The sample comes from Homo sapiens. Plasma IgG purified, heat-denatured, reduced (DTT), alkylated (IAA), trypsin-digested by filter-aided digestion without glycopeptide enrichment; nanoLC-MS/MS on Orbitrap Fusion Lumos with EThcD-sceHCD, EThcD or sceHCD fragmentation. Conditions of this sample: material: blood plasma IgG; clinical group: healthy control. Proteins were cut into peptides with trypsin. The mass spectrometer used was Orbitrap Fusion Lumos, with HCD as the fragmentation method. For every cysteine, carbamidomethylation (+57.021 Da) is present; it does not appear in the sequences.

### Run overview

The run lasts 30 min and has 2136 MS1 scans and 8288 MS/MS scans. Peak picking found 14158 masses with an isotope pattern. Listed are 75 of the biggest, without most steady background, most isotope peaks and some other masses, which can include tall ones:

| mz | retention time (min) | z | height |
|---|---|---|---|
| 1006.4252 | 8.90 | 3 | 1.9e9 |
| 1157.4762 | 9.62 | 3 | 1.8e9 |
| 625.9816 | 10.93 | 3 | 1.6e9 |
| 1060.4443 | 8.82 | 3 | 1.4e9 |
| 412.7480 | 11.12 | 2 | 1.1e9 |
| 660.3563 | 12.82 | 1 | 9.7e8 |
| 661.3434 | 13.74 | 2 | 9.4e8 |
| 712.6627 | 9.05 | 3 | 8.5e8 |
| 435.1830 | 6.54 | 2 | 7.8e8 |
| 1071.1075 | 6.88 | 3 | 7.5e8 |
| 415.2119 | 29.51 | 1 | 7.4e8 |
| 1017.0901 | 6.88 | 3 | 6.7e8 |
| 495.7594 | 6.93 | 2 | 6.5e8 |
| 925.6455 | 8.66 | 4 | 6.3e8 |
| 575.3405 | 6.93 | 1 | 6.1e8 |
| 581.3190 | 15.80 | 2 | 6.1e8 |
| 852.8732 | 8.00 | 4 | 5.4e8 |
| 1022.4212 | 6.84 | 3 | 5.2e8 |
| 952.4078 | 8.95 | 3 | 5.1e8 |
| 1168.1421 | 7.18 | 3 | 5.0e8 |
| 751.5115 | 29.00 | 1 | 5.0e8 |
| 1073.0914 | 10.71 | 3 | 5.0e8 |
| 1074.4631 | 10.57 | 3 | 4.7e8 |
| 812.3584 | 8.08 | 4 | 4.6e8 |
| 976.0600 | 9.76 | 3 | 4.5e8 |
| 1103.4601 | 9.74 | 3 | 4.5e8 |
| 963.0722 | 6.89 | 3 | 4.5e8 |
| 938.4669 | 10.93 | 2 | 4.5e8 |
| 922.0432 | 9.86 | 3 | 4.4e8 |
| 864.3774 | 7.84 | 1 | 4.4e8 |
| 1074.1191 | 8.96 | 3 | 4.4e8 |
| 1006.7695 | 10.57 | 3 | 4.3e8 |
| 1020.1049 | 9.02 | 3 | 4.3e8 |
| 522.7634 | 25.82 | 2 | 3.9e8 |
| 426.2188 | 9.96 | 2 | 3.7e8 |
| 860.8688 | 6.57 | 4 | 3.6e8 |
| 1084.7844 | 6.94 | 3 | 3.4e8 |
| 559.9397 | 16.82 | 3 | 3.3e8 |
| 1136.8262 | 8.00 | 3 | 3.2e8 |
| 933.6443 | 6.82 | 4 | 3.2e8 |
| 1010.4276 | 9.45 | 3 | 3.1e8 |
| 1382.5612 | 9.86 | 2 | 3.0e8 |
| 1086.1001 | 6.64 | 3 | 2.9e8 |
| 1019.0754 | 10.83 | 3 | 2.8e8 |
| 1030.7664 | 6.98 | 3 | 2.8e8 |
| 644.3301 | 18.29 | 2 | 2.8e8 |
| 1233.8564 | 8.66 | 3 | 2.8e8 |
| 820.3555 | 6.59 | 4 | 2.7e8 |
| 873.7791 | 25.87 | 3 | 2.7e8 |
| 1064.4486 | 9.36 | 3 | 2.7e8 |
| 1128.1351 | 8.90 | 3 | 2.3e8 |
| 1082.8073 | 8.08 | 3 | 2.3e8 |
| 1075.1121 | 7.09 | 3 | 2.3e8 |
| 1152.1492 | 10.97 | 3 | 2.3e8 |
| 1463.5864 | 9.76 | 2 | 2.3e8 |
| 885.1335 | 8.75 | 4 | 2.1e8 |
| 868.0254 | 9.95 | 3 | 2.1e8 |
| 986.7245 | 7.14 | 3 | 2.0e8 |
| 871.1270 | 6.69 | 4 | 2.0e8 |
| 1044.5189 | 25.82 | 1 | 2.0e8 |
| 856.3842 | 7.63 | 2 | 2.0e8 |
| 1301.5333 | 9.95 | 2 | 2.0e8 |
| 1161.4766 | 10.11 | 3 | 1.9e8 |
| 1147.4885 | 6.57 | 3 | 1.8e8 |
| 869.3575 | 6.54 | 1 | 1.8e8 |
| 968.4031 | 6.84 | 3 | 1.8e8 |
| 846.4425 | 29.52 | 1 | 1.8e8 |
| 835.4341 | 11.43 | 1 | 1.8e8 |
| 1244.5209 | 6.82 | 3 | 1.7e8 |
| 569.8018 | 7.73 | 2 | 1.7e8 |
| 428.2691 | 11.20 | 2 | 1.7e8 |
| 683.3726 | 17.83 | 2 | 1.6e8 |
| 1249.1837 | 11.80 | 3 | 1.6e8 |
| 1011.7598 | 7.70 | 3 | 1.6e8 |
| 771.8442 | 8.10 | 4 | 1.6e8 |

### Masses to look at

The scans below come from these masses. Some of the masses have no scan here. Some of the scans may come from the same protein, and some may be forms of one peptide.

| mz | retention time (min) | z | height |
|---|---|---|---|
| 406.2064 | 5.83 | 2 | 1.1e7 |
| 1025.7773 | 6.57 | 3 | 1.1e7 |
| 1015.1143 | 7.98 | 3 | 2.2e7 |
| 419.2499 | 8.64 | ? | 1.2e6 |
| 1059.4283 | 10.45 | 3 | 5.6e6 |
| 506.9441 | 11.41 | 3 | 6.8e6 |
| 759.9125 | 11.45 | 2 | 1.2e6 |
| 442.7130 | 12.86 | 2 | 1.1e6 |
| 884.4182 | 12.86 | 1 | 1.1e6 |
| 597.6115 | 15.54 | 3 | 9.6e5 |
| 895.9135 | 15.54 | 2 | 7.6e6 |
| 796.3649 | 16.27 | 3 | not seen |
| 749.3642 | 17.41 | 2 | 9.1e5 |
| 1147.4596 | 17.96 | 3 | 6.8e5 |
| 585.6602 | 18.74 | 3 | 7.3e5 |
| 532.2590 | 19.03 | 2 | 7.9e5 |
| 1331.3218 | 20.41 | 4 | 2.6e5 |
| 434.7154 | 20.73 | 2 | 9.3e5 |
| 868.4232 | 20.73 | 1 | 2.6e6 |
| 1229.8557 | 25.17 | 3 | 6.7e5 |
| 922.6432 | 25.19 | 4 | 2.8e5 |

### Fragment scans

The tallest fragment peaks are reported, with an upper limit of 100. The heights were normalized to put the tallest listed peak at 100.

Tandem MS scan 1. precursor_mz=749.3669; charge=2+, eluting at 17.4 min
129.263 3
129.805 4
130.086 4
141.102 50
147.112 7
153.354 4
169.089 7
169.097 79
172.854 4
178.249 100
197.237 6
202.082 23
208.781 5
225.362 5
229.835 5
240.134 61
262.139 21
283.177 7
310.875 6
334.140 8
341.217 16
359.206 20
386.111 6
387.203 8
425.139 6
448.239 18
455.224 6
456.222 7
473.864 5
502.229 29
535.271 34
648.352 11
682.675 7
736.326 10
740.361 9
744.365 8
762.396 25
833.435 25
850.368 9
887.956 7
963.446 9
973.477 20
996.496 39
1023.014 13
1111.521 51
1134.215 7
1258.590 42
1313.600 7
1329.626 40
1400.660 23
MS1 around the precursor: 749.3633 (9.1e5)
Proposed peptide: PAAFDYANLSSVDK
Match probability: 0.99
Source protein: Protease 1 (P15636, Achromobacter lyticus), a common contaminant
Peak identities: y1-NH3 (130.086) | a2 (141.102) | y1 (147.112) | b2 (169.097) | b3 (240.134) | y2 (262.139) | int. AFD (334.140) | a4 (359.206) | b4 (387.203) | y4 (448.239) | b5 (502.229) | y5 (535.271) | y6 (648.352) | b7 (736.326) | precursor-H2O(2+) (740.361) | y7 (762.396) | y8 (833.435) | b8 (850.368) | b9 (963.446) | y9 (996.496) | y10 (1111.521) | y11 (1258.590) | y12 (1329.626) | y13 (1400.660)

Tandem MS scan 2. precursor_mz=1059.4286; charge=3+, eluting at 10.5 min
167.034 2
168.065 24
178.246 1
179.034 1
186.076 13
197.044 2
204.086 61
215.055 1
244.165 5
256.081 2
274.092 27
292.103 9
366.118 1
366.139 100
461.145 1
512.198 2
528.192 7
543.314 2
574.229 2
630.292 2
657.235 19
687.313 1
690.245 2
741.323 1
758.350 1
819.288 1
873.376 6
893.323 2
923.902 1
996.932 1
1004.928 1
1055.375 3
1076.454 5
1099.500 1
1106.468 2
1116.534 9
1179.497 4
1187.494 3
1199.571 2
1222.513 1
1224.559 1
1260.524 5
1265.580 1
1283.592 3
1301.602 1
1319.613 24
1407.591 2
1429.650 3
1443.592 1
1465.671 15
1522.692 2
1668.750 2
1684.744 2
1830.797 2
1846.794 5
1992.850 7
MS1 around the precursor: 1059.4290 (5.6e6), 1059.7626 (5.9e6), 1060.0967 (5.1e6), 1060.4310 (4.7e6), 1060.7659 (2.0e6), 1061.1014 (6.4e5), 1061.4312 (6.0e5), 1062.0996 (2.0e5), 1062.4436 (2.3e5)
Proposed peptide: N[+2059.7349]ECGILADPK
Match probability: 0.90
Source protein: IgGFc-binding protein (FCGBP, Q9Y6R7)
Peak identities: HexNAc-2H2O oxonium (168.065) | HexNAc-H2O oxonium (186.076) | HexNAc oxonium (204.086) | y2 (244.165) | NeuAc-H2O oxonium (274.092) | NeuAc oxonium (292.103) | HexHexNAc oxonium (366.139) | b4 (461.145) | HexHexNAcFuc oxonium (512.198) | Hex2HexNAc oxonium (528.192) | y5 (543.314) | b5 (574.229) | HexHexNAcNeuAc oxonium (657.235) | b6 (687.313) | b7-NH3 (741.323) | b7 (758.350) | b8 (873.376) | Y4(2+) (923.902) | Y5(2+) (1004.928) | Y0 (1116.534) | Y1 (1319.613) | Y1+Fuc (1465.671) | Y2 (1522.692) | Y2+Fuc (1668.750) | Y3 (1684.744) | Y4 (1846.794)

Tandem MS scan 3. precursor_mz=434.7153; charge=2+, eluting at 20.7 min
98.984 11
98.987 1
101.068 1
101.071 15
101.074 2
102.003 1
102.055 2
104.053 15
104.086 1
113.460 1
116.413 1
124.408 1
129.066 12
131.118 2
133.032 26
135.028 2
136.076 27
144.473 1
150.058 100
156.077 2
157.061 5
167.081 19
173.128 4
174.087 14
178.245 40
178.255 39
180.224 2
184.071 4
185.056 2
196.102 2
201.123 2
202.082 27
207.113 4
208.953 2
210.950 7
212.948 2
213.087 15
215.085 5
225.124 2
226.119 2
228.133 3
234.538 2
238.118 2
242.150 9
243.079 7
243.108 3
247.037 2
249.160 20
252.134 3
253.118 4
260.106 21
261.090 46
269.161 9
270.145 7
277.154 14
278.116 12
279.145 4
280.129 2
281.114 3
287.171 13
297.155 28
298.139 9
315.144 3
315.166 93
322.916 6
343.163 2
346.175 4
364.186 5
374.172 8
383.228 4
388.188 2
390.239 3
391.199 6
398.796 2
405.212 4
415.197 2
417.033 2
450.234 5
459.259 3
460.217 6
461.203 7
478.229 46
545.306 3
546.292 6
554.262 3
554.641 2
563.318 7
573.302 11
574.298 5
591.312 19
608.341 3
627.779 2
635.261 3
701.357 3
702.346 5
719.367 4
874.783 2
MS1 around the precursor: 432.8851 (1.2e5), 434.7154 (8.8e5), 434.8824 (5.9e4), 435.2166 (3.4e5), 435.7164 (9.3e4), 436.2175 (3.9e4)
Proposed peptide: NSLYLQM
Match probability: 0.98
Source protein: Immunoglobulin heavy variable 3-7 (IGHV3-7, P01780) (or a close relative)
Peak identities: imm(Q) (101.071) | imm(M) (104.053) | imm(Y) (136.076) | y1 (150.058) | int. SL-CO (173.128) | a2 (174.087) | b2-H2O (184.071) | b2-NH3 (185.056) | int. SL (201.123) | b2 (202.082) | int. LQ (242.150) | int. LY-CO (249.160) | y2-H2O (260.106) | y2-NH3 (261.090) | int. LY (277.154) | y2 (278.116) | a3 (287.171) | b3-H2O (297.155) | b3-NH3 (298.139) | b3 (315.166) | int. SLY-H2O (346.175) | int. SLY (364.186) | y3-NH3 (374.172) | int. LYL (390.239) | y3 (391.199) | int. YLQ (405.212) | a4 (450.234) | b4-H2O (460.217) | b4-NH3 (461.203) | b4 (478.229) | y4 (554.262) | a5 (563.318) | b5-H2O (573.302) | b5 (591.312) | b6-H2O (701.357) | b6-NH3 (702.346) | b6 (719.367)

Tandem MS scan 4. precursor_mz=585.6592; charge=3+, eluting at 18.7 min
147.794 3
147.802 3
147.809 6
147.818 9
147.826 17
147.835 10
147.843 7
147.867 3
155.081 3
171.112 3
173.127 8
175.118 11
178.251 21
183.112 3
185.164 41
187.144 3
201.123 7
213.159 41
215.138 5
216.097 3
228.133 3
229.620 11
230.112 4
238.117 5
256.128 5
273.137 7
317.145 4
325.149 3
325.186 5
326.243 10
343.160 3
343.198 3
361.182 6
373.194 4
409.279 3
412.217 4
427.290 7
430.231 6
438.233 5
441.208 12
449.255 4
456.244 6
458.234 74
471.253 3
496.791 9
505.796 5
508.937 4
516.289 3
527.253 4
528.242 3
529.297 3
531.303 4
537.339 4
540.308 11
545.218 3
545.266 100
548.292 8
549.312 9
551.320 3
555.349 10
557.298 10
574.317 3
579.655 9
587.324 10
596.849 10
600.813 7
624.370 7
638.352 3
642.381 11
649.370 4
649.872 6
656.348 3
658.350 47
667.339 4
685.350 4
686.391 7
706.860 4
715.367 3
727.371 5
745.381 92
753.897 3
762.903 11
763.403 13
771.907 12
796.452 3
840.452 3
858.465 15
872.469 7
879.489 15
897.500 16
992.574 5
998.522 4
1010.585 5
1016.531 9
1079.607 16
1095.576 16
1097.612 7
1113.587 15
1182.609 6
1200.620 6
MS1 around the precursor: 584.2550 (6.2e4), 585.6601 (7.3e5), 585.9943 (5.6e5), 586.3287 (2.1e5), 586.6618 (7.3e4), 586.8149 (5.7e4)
Proposed peptide: VLLCRPGWNAVARSR
Match probability: 0.90
Source protein: Isoform 5 of Tumor necrosis factor receptor superfamily member 1A (TNFRSF1A, P19438-5)
Peak identities: y1 (175.118) | a2 (185.164) | b2 (213.159) | b3 (326.243) | y8-H2O(2+) (471.253) | y10-H2O(2+) (548.292) | y10(2+) (557.298) | precursor-H2O(3+) (579.655) | b5-H2O (624.370) | b5 (642.381) | y12-NH3(2+) (706.860) | y12(2+) (715.367) | y13-H2O(2+) (762.903) | y13-H2O(2+) isotope (763.403) | y13(2+) (771.907) | b7 (796.452) | y9-H2O (998.522) | y9 (1016.531) | y10-H2O (1095.576) | y10 (1113.587)

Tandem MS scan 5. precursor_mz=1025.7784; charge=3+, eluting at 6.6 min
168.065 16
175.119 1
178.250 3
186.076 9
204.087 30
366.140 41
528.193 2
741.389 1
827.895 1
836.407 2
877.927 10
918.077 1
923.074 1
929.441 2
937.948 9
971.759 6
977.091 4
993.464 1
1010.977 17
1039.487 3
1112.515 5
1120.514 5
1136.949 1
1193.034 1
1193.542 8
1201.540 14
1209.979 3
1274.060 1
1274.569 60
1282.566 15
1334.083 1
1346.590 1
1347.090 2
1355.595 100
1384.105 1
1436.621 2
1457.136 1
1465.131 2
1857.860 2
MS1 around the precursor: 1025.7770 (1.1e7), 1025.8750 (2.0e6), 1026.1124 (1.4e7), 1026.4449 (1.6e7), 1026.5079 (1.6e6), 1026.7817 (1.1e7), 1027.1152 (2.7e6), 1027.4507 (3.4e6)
Proposed peptide: unknown

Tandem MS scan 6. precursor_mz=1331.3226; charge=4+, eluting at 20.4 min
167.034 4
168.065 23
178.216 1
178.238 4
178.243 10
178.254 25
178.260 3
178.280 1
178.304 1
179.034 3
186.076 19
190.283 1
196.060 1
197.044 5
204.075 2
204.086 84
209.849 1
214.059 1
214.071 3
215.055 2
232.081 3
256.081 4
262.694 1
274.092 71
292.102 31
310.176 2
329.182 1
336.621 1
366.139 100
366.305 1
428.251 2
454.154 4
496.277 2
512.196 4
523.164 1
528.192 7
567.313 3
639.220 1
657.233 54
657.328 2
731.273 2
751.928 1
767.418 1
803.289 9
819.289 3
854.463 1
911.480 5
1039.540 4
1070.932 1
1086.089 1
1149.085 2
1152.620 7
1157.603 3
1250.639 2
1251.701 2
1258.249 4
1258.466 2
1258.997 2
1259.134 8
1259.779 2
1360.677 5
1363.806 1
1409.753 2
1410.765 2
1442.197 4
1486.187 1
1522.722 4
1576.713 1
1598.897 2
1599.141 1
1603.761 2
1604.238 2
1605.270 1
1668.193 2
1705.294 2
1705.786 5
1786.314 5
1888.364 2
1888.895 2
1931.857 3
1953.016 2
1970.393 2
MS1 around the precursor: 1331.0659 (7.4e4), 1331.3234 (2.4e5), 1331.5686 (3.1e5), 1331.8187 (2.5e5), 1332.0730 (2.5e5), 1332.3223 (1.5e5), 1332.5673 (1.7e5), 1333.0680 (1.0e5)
Proposed peptide: VTQVYAEN[+3007.0580]GTVLQGSTVASVYK via the M+1 peak
Match probability: 0.90
Source protein: Serum paraoxonase/arylesterase 1 (PON1, P27169)
Peak identities: HexNAc-2H2O oxonium (168.065) | HexNAc-H2O oxonium (186.076) | HexNAc oxonium (204.086) | NeuAc-H2O oxonium (274.092) | NeuAc oxonium (292.102) | y2 (310.176) | b3 (329.182) | HexHexNAc oxonium (366.139) | b4 (428.251) | y4 (496.277) | HexHexNAcFuc oxonium (512.196) | Hex2HexNAc oxonium (528.192) | y5 (567.313) | HexHexNAcNeuAc oxonium (657.233) | y7 (767.418) | y8 (854.463) | y9 (911.480) | y10 (1039.540) | y11 (1152.620) | Y0(2+) (1157.603) | y12 (1251.701) | Y1(2+) (1259.134) | Y2(2+) (1360.677) | y14 (1409.753) | y14 isotope (1410.765) | Y4(2+) (1522.722) | Y5(2+) (1603.761)

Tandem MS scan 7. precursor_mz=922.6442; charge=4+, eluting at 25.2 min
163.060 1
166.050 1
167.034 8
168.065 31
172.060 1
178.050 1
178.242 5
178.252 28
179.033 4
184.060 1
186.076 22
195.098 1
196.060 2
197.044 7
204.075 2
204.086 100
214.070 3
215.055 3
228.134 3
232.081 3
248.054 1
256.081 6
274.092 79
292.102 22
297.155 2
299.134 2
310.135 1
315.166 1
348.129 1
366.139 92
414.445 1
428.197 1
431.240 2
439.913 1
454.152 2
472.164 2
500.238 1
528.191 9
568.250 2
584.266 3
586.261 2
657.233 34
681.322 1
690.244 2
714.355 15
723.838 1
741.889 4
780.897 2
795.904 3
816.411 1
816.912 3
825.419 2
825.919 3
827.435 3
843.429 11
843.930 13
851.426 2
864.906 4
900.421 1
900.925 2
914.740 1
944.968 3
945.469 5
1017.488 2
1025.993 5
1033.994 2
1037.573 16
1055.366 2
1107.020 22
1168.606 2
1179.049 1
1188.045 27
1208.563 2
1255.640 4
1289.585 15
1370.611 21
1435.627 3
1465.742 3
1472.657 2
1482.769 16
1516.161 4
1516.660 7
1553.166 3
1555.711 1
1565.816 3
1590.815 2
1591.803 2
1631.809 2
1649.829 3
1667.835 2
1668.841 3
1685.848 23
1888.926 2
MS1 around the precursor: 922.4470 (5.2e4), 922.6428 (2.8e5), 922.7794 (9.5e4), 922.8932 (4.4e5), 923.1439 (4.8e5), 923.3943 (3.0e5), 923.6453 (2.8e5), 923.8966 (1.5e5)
Proposed peptide: N[+2204.7724]LSMPLLPADFHK
Match probability: 0.90
Source protein: Heparin cofactor 2 (SERPIND1, P05546)
Peak identities: HexNAc-2H2O oxonium (168.065) | HexNAc-H2O oxonium (186.076) | HexNAc oxonium (204.086) | b2 (228.134) | NeuAc-H2O oxonium (274.092) | NeuAc oxonium (292.102) | b3-H2O (297.155) | b3 (315.166) | HexHexNAc oxonium (366.139) | b4-H2O (428.197) | y3 (431.240) | Hex2HexNAc oxonium (528.191) | int. PADFH (568.250) | HexHexNAcNeuAc oxonium (657.233) | y6 (714.355) | Y0(2+) (741.889) | y7 (827.435) | Y1(2+) (843.429) | Y1(2+) isotope (843.930) | Y2(2+) (944.968) | Y2(2+) isotope (945.469) | Y3(2+) (1025.993) | y9 (1037.573) | Y4(2+) (1107.020) | y10 (1168.606) | Y5(2+) (1188.045) | y11 (1255.640) | Y0 (1482.769) | Y1 (1685.848) | Y2 (1888.926)

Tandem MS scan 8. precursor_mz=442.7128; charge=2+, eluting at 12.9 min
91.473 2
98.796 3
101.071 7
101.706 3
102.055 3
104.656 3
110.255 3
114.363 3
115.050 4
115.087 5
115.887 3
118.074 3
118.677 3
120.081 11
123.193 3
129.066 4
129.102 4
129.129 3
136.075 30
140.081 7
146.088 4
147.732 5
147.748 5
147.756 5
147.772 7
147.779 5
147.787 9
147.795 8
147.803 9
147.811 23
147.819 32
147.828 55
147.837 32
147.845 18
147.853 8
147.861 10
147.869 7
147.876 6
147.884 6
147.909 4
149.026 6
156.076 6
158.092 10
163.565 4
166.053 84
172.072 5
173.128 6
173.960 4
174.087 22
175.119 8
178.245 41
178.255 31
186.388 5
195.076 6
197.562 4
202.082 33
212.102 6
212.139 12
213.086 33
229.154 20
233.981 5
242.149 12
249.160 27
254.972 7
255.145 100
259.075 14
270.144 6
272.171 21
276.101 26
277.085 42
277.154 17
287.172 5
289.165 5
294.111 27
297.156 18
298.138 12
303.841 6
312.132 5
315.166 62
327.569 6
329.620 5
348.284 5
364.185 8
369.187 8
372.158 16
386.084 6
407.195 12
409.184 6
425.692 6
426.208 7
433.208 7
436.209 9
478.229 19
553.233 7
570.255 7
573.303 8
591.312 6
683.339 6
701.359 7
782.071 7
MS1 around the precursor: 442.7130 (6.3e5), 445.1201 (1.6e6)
Relative to scan 3, this peptide measures about 16.00 Da heavier. Recurring here: that scan's b2, b3, b4 and b5. Shifted by that mass: scan 3's y1 to 166.053, y2 to 294.111, y3 to 407.195, y4 to 570.255.
Proposed peptide: NSLYLQM[+15.9949]
Match probability: 0.99
Source protein: Immunoglobulin heavy variable 3-7 (IGHV3-7, P01780) (or a close relative)
Peak identities: imm(Q) (101.071) | y1-CH4SO (102.055) | imm(Y) (136.075) | y1 (166.053) | a2 (174.087) | b2 (202.082) | y2-H2O (276.101) | y2-NH3 (277.085) | a3 (287.172) | y2 (294.111) | b3-H2O (297.156) | b3-NH3 (298.138) | b3 (315.166) | int. SLY (364.185) | y3 (407.195) | b4 (478.229) | y4-NH3 (553.233) | y4 (570.255) | b5-H2O (573.303) | b5 (591.312) | y5 (683.339) | b6-H2O (701.359)

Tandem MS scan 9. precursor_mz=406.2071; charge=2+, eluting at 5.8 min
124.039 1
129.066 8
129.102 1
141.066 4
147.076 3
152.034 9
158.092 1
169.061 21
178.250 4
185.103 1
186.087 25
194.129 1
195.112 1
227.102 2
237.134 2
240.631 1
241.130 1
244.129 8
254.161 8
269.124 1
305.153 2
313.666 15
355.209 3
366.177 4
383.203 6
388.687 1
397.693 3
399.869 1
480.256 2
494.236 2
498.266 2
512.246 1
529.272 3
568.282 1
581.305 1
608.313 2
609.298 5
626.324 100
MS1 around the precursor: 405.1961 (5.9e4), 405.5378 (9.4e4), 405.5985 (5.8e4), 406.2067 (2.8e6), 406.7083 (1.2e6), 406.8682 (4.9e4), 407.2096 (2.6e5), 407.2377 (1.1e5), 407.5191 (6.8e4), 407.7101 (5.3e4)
Proposed peptide: GQPREPQ
Match probability: 0.95
Source protein: Immunoglobulin gamma-1 heavy chain (P0DOX5) (or a close relative)
Peak identities: y1-H2O (129.066) | y1 (147.076) | a2 (158.092) | b2-NH3 (169.061) | b2 (186.087) | y2-NH3 (227.102) | y2 (244.129) | int. PR (254.161) | y5-NH3(2+) (305.153) | y5(2+) (313.666) | int. PRE (383.203) | precursor-NH3(2+) (397.693) | int. PREP (480.256) | y4-NH3 (512.246) | y4 (529.272) | b5 (568.282) | y5-H2O (608.313) | y5-NH3 (609.298) | y5 (626.324)

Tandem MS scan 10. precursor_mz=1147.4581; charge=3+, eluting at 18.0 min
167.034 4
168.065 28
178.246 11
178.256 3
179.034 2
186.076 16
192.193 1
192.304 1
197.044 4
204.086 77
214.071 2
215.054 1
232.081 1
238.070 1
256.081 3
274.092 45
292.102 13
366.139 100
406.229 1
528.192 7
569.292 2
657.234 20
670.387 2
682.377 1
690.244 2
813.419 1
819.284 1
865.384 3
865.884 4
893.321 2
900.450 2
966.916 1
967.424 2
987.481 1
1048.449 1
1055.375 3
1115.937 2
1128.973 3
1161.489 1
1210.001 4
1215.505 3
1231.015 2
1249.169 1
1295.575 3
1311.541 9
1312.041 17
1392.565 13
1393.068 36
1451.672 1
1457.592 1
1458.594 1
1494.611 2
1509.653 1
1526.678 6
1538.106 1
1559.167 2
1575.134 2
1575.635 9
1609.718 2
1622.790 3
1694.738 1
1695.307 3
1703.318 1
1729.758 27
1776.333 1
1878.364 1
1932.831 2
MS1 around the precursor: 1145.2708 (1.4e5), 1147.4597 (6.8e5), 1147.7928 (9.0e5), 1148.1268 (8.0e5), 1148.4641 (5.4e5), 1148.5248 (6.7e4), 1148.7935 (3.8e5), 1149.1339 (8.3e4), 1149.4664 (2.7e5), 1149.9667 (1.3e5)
Proposed peptide: YDFN[+1913.6770]SSMLYSTAK
Match probability: 0.90
Source protein: Apolipoprotein B-100 (APOB, P04114)
Peak identities: HexNAc-2H2O oxonium (168.065) | HexNAc-H2O oxonium (186.076) | HexNAc oxonium (204.086) | NeuAc-H2O oxonium (274.092) | NeuAc oxonium (292.102) | HexHexNAc oxonium (366.139) | y4 (406.229) | Hex2HexNAc oxonium (528.192) | y5 (569.292) | HexHexNAcNeuAc oxonium (657.234) | y6 (682.377) | y7 (813.419) | Y1(2+) (865.384) | Y1(2+) isotope (865.884) | y8 (900.450) | Y2(2+) (966.916) | Y2(2+) isotope (967.424) | y9 (987.481) | Y4(2+) (1128.973) | Y5(2+) (1210.001) | Y0 (1526.678) | Y1 (1729.758) | Y2 (1932.831)

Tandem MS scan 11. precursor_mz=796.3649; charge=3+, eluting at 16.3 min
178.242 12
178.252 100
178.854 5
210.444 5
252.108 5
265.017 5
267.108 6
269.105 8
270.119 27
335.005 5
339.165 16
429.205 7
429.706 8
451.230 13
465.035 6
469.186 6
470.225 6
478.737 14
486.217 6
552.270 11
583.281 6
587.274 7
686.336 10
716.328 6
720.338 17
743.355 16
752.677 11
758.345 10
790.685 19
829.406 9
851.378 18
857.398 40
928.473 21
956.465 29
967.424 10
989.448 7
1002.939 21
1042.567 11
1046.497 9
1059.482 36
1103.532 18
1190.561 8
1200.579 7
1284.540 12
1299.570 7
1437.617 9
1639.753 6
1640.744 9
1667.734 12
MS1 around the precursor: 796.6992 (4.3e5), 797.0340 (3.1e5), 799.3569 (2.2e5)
Proposed peptide: SRWQQGNVFSCSVMHEALHN
Match probability: 0.99
Source protein: Immunoglobulin gamma-1 heavy chain (P0DOX5) (or a close relative)
Peak identities: y2-H2O (252.108) | int. HE (267.108) | int. MH (269.105) | y2 (270.119) | b7(2+) (429.205) | b7(2+) isotope (429.706) | int. HEAL (451.230) | int. MHEA (469.186) | b8-NH3(2+) (470.225) | b8(2+) (478.737) | b9(2+) (552.270) | y5 (583.281) | b10-NH3(2+) (587.274) | b5 (686.336) | y6 (720.338) | b6 (743.355) | precursor-NH3(3+) (790.685) | a7 (829.406) | y7 (851.378) | b7 (857.398) | a8 (928.473) | b8 (956.465) | b16(2+) (967.424) | b17(2+) (1002.939) | b18(2+) (1059.482) | b9 (1103.532) | b10 (1190.561) | y11 (1284.540) | b12 (1437.617) | b14 (1667.734)

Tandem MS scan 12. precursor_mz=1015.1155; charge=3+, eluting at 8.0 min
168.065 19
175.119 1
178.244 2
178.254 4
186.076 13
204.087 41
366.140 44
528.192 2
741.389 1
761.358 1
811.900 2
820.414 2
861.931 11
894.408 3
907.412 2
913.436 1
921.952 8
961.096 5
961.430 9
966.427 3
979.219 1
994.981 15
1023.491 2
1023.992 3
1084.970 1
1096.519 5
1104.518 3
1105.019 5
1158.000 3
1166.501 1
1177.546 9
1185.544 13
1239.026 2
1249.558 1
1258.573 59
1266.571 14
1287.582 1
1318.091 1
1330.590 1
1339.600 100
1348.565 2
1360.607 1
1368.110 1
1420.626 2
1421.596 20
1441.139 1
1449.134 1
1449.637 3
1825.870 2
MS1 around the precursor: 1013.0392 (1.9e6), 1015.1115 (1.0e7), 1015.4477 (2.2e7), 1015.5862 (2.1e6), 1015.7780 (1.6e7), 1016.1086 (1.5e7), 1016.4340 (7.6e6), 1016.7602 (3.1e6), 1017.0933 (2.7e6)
Proposed peptide: unassigned

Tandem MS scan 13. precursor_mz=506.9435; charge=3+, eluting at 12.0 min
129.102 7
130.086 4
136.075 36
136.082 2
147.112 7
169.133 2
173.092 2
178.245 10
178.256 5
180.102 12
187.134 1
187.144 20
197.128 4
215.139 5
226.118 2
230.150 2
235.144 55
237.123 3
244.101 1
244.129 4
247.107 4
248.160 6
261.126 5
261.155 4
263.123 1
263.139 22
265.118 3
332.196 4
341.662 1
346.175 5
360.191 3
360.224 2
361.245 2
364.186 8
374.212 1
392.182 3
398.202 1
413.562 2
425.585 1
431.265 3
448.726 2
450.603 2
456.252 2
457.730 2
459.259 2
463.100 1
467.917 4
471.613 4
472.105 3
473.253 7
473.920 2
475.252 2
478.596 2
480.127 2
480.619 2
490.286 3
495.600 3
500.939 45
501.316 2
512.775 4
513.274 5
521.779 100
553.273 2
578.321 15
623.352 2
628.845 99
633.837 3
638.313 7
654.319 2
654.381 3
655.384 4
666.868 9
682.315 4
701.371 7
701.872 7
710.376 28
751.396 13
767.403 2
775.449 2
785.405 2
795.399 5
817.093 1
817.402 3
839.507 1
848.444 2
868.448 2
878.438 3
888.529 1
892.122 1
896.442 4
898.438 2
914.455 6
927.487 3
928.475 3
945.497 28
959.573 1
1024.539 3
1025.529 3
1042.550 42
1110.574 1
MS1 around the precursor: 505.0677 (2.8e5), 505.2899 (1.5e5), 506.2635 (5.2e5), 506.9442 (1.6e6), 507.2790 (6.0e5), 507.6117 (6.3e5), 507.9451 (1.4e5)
Proposed peptide: VYTLPPSRDELTK
Match probability: 0.99
Source protein: Immunoglobulin gamma-1 heavy chain (P0DOX5) (or a close relative)
Peak identities: y1-H2O (129.102) | y1-NH3 (130.086) | imm(Y) (136.075) | y1 (147.112) | int. TL-CO (187.144) | int. TL-H2O (197.128) | int. TL (215.139) | y2-H2O (230.150) | a2 (235.144) | int. YT-CO (237.123) | int. YT-H2O (247.107) | y2 (248.160) | b2 (263.139) | int. YT (265.118) | b3-H2O (346.175) | y3 (361.245) | b3 (364.186) | b4-H2O (459.259) | y8(2+) (473.253) | y12(3+) (473.920) | int. YTLP (475.252) | y4 (490.286) | precursor-H2O(3+) (500.939) | y9-H2O(2+) (512.775) | y9-H2O(2+) isotope (513.274) | y9(2+) (521.779) | int. PPSRD (553.273) | y10(2+) (578.321) | y11(2+) (628.845) | int. PPSRDE (682.315) | y12-H2O(2+) (701.371) | y12-H2O(2+) isotope (701.872) | y12(2+) (710.376) | y7 (848.444) | y8-H2O (927.487) | y8-NH3 (928.475) | y8 (945.497) | y9-H2O (1024.539) | y9-NH3 (1025.529) | y9 (1042.550)

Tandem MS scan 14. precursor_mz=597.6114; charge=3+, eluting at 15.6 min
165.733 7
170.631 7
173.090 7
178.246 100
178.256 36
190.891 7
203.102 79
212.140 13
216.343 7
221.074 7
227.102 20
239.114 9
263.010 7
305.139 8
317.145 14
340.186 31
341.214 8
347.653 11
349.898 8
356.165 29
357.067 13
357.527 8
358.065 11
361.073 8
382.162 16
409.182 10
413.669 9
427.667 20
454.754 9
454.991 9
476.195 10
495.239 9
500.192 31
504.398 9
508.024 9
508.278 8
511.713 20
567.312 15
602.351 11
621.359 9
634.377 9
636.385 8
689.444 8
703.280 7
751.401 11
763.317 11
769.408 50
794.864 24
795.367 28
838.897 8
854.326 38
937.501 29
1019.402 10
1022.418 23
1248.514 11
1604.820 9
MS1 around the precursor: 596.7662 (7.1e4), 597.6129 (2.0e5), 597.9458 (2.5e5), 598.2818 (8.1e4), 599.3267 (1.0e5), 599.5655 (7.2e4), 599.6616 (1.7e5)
Proposed peptide: THTCPPCPAPELLGGPS
Match probability: 0.99
Source protein: Immunoglobulin gamma-1 heavy chain (P0DOX5) (or a close relative)
Peak identities: y2 (203.102) | int. PE (227.102) | b2 (239.114) | y4 (317.145) | int. PEL (340.186) | b6(2+) (347.653) | b7(2+) (427.667) | b8(2+) (476.195) | b4 (500.192) | int. PAPEL (508.278) | b9(2+) (511.713) | int. PELLGG (567.312) | int. PAPELL (621.359) | y8-H2O (751.401) | y8 (769.408) | b15(2+) (794.864) | b15(2+) isotope (795.367) | b7 (854.326) | y10 (937.501) | b9 (1022.418) | b11 (1248.514)

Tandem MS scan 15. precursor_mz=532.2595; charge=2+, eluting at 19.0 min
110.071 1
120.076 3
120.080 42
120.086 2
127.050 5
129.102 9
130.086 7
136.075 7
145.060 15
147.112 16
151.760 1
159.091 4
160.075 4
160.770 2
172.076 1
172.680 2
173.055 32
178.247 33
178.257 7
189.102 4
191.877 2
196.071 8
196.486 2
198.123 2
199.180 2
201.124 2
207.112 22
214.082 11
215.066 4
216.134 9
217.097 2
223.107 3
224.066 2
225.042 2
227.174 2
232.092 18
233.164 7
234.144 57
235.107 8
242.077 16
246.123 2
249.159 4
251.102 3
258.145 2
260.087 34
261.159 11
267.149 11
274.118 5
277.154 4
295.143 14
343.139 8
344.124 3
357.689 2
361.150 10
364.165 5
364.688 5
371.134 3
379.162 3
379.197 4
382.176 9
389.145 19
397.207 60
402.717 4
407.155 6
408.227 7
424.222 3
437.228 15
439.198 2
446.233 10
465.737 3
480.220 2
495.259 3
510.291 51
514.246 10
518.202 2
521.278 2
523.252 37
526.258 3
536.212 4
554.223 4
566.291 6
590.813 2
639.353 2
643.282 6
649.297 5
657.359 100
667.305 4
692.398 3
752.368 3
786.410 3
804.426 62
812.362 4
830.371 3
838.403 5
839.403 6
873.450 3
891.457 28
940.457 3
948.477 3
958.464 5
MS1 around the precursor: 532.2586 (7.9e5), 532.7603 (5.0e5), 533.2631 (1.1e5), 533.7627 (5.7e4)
Proposed peptide: DGSFFLYSK
Match probability: 0.99
Source protein: Immunoglobulin gamma-1 heavy chain (P0DOX5) (or a close relative)
Peak identities: imm(F) (120.080) | y1-H2O (129.102) | y1-NH3 (130.086) | imm(Y) (136.075) | a2 (145.060) | y1 (147.112) | b2 (173.055) | int. SF-CO (207.112) | y2-H2O (216.134) | int. SF-H2O (217.097) | int. YS-CO (223.107) | a3 (232.092) | int. FL-CO (233.164) | y2 (234.144) | int. SF (235.107) | b3-H2O (242.077) | int. LY-CO (249.159) | int. YS (251.102) | b3 (260.087) | int. FL (261.159) | int. FF-CO (267.149) | int. LY (277.154) | int. FF (295.143) | int. SFF-H2O (364.165) | a4 (379.162) | y3-H2O (379.197) | int. SFF (382.176) | b4-H2O (389.145) | y3 (397.207) | y6(2+) (402.717) | b4 (407.155) | int. FFL (408.227) | int. FLY (424.222) | y7-H2O(2+) (437.228) | int. GSFF (439.198) | y7(2+) (446.233) | y8-H2O(2+) (465.737) | int. SFFL (495.259) | y4 (510.291) | precursor-H2O(2+) (523.252) | b5-H2O (536.212) | b5 (554.223) | y5-H2O (639.353) | b6-H2O (649.297) | y5 (657.359) | b6 (667.305) | y6-H2O (786.410) | y6 (804.426) | b7-H2O (812.362) | b7 (830.371) | y7-H2O (873.450) | y7 (891.457) | y8 (948.477)

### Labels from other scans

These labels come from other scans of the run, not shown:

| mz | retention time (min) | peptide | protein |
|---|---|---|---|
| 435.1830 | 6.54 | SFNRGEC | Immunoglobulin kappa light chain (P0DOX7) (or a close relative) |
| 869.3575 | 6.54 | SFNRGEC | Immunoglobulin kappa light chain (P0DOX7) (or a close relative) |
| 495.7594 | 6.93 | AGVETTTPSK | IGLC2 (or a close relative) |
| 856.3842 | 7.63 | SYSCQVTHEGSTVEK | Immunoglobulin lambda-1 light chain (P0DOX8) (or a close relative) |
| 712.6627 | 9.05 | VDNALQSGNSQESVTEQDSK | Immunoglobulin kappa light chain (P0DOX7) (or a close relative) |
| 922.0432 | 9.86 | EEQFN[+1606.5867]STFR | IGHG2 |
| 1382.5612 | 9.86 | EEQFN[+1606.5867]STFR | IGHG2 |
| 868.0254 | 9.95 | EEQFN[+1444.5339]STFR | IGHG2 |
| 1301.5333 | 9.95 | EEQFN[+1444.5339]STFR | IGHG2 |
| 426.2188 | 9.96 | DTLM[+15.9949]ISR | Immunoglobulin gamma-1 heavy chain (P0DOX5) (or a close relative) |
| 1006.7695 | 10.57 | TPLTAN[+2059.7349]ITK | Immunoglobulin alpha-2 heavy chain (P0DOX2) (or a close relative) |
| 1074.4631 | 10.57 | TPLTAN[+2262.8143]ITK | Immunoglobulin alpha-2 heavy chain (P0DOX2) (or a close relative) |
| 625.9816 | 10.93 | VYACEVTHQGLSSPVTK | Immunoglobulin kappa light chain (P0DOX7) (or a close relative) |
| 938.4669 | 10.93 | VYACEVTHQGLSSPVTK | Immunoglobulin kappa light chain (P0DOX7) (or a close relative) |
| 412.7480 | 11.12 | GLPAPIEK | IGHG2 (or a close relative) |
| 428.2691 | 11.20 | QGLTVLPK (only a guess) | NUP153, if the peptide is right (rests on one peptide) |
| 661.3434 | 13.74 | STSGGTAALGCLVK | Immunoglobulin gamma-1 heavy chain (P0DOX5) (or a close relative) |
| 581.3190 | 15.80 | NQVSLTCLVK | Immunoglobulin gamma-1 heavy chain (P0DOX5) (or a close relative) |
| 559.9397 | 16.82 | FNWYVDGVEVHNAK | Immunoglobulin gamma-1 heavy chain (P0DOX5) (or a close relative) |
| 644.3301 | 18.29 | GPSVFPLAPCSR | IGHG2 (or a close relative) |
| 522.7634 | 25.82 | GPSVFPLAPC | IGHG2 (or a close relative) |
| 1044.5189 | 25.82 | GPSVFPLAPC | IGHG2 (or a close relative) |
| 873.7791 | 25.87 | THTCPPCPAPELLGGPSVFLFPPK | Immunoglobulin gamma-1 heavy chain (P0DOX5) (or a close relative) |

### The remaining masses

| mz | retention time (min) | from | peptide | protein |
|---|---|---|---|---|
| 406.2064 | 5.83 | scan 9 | GQPREPQ | Immunoglobulin gamma-1 heavy chain (P0DOX5) (or a close relative) |
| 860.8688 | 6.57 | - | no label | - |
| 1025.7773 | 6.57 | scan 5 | no label | - |
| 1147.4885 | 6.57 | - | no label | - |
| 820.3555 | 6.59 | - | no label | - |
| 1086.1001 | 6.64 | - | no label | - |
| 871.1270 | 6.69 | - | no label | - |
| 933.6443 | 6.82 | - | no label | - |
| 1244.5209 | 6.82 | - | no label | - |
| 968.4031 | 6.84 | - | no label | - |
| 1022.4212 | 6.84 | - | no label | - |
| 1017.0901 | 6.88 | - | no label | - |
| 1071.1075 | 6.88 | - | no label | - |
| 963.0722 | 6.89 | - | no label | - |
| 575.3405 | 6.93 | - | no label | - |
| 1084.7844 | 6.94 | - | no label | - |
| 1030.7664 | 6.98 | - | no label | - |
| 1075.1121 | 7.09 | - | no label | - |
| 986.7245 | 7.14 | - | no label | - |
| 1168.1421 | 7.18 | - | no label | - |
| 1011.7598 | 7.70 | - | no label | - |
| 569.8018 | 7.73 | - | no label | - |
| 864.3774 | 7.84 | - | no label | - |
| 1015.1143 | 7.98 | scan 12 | no label | - |
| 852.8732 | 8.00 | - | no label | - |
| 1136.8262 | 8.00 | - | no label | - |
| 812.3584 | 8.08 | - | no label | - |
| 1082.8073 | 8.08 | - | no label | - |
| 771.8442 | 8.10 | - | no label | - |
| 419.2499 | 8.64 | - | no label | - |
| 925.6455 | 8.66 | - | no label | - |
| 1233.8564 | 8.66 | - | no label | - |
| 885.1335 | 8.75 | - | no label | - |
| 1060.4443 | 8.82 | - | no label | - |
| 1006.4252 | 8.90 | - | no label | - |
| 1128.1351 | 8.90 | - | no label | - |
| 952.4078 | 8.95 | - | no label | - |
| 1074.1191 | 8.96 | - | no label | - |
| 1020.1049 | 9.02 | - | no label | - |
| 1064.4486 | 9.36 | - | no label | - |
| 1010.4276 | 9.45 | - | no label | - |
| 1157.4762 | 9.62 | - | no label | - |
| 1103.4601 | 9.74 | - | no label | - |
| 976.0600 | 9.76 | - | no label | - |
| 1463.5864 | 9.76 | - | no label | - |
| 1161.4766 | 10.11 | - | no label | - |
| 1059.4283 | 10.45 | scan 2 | N[+2059.7349]ECGILADPK | FCGBP |
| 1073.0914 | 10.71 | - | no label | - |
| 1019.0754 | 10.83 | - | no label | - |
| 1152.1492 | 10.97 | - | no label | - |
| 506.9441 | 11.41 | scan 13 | VYTLPPSRDELTK | Immunoglobulin gamma-1 heavy chain (P0DOX5) (or a close relative) |
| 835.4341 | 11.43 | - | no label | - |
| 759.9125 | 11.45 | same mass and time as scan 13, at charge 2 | VYTLPPSRDELTK | Immunoglobulin gamma-1 heavy chain (P0DOX5) (or a close relative) |
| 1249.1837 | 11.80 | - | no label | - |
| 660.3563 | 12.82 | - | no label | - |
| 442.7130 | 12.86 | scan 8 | NSLYLQM[+15.9949] | IGHV3-7 (or a close relative) |
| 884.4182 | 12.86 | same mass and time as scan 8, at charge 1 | NSLYLQM[+15.9949] | IGHV3-7 (or a close relative) |
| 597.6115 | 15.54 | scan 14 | THTCPPCPAPELLGGPS | Immunoglobulin gamma-1 heavy chain (P0DOX5) (or a close relative) |
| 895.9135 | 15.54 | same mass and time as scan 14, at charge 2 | THTCPPCPAPELLGGPS | Immunoglobulin gamma-1 heavy chain (P0DOX5) (or a close relative) |
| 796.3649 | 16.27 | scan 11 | SRWQQGNVFSCSVMHEALHN | Immunoglobulin gamma-1 heavy chain (P0DOX5) (or a close relative) |
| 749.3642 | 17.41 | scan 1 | PAAFDYANLSSVDK | Protease 1 (P15636) of Achromobacter lyticus, a contaminant |
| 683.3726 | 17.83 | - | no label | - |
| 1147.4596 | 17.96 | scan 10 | YDFN[+1913.6770]SSMLYSTAK | APOB |
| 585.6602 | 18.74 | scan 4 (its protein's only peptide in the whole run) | VLLCRPGWNAVARSR | TNFRSF1A (rests on one peptide) |
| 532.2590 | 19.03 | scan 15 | DGSFFLYSK | Immunoglobulin gamma-1 heavy chain (P0DOX5) (or a close relative) |
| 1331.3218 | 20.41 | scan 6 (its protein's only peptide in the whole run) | VTQVYAEN[+3007.0580]GTVLQGSTVASVYK via the M+1 peak | PON1 (rests on one peptide) |
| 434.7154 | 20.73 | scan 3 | NSLYLQM | IGHV3-7 (or a close relative) |
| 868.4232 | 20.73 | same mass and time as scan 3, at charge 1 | NSLYLQM | IGHV3-7 (or a close relative) |
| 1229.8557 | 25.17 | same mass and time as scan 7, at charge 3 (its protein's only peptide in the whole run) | N[+2204.7724]LSMPLLPADFHK | SERPIND1 (rests on one peptide) |
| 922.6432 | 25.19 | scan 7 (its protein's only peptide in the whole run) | N[+2204.7724]LSMPLLPADFHK | SERPIND1 (rests on one peptide) |
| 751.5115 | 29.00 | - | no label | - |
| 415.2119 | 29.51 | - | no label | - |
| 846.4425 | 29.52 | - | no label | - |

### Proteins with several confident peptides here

- Scans 9, 11, 13, 14 and 15: 5 peptides of Immunoglobulin gamma-1 heavy chain (P0DOX5). These scans cover residues 225-241, 343-362, 403-411 and 417-436 of its 449 residues. Each could also come from a close relative.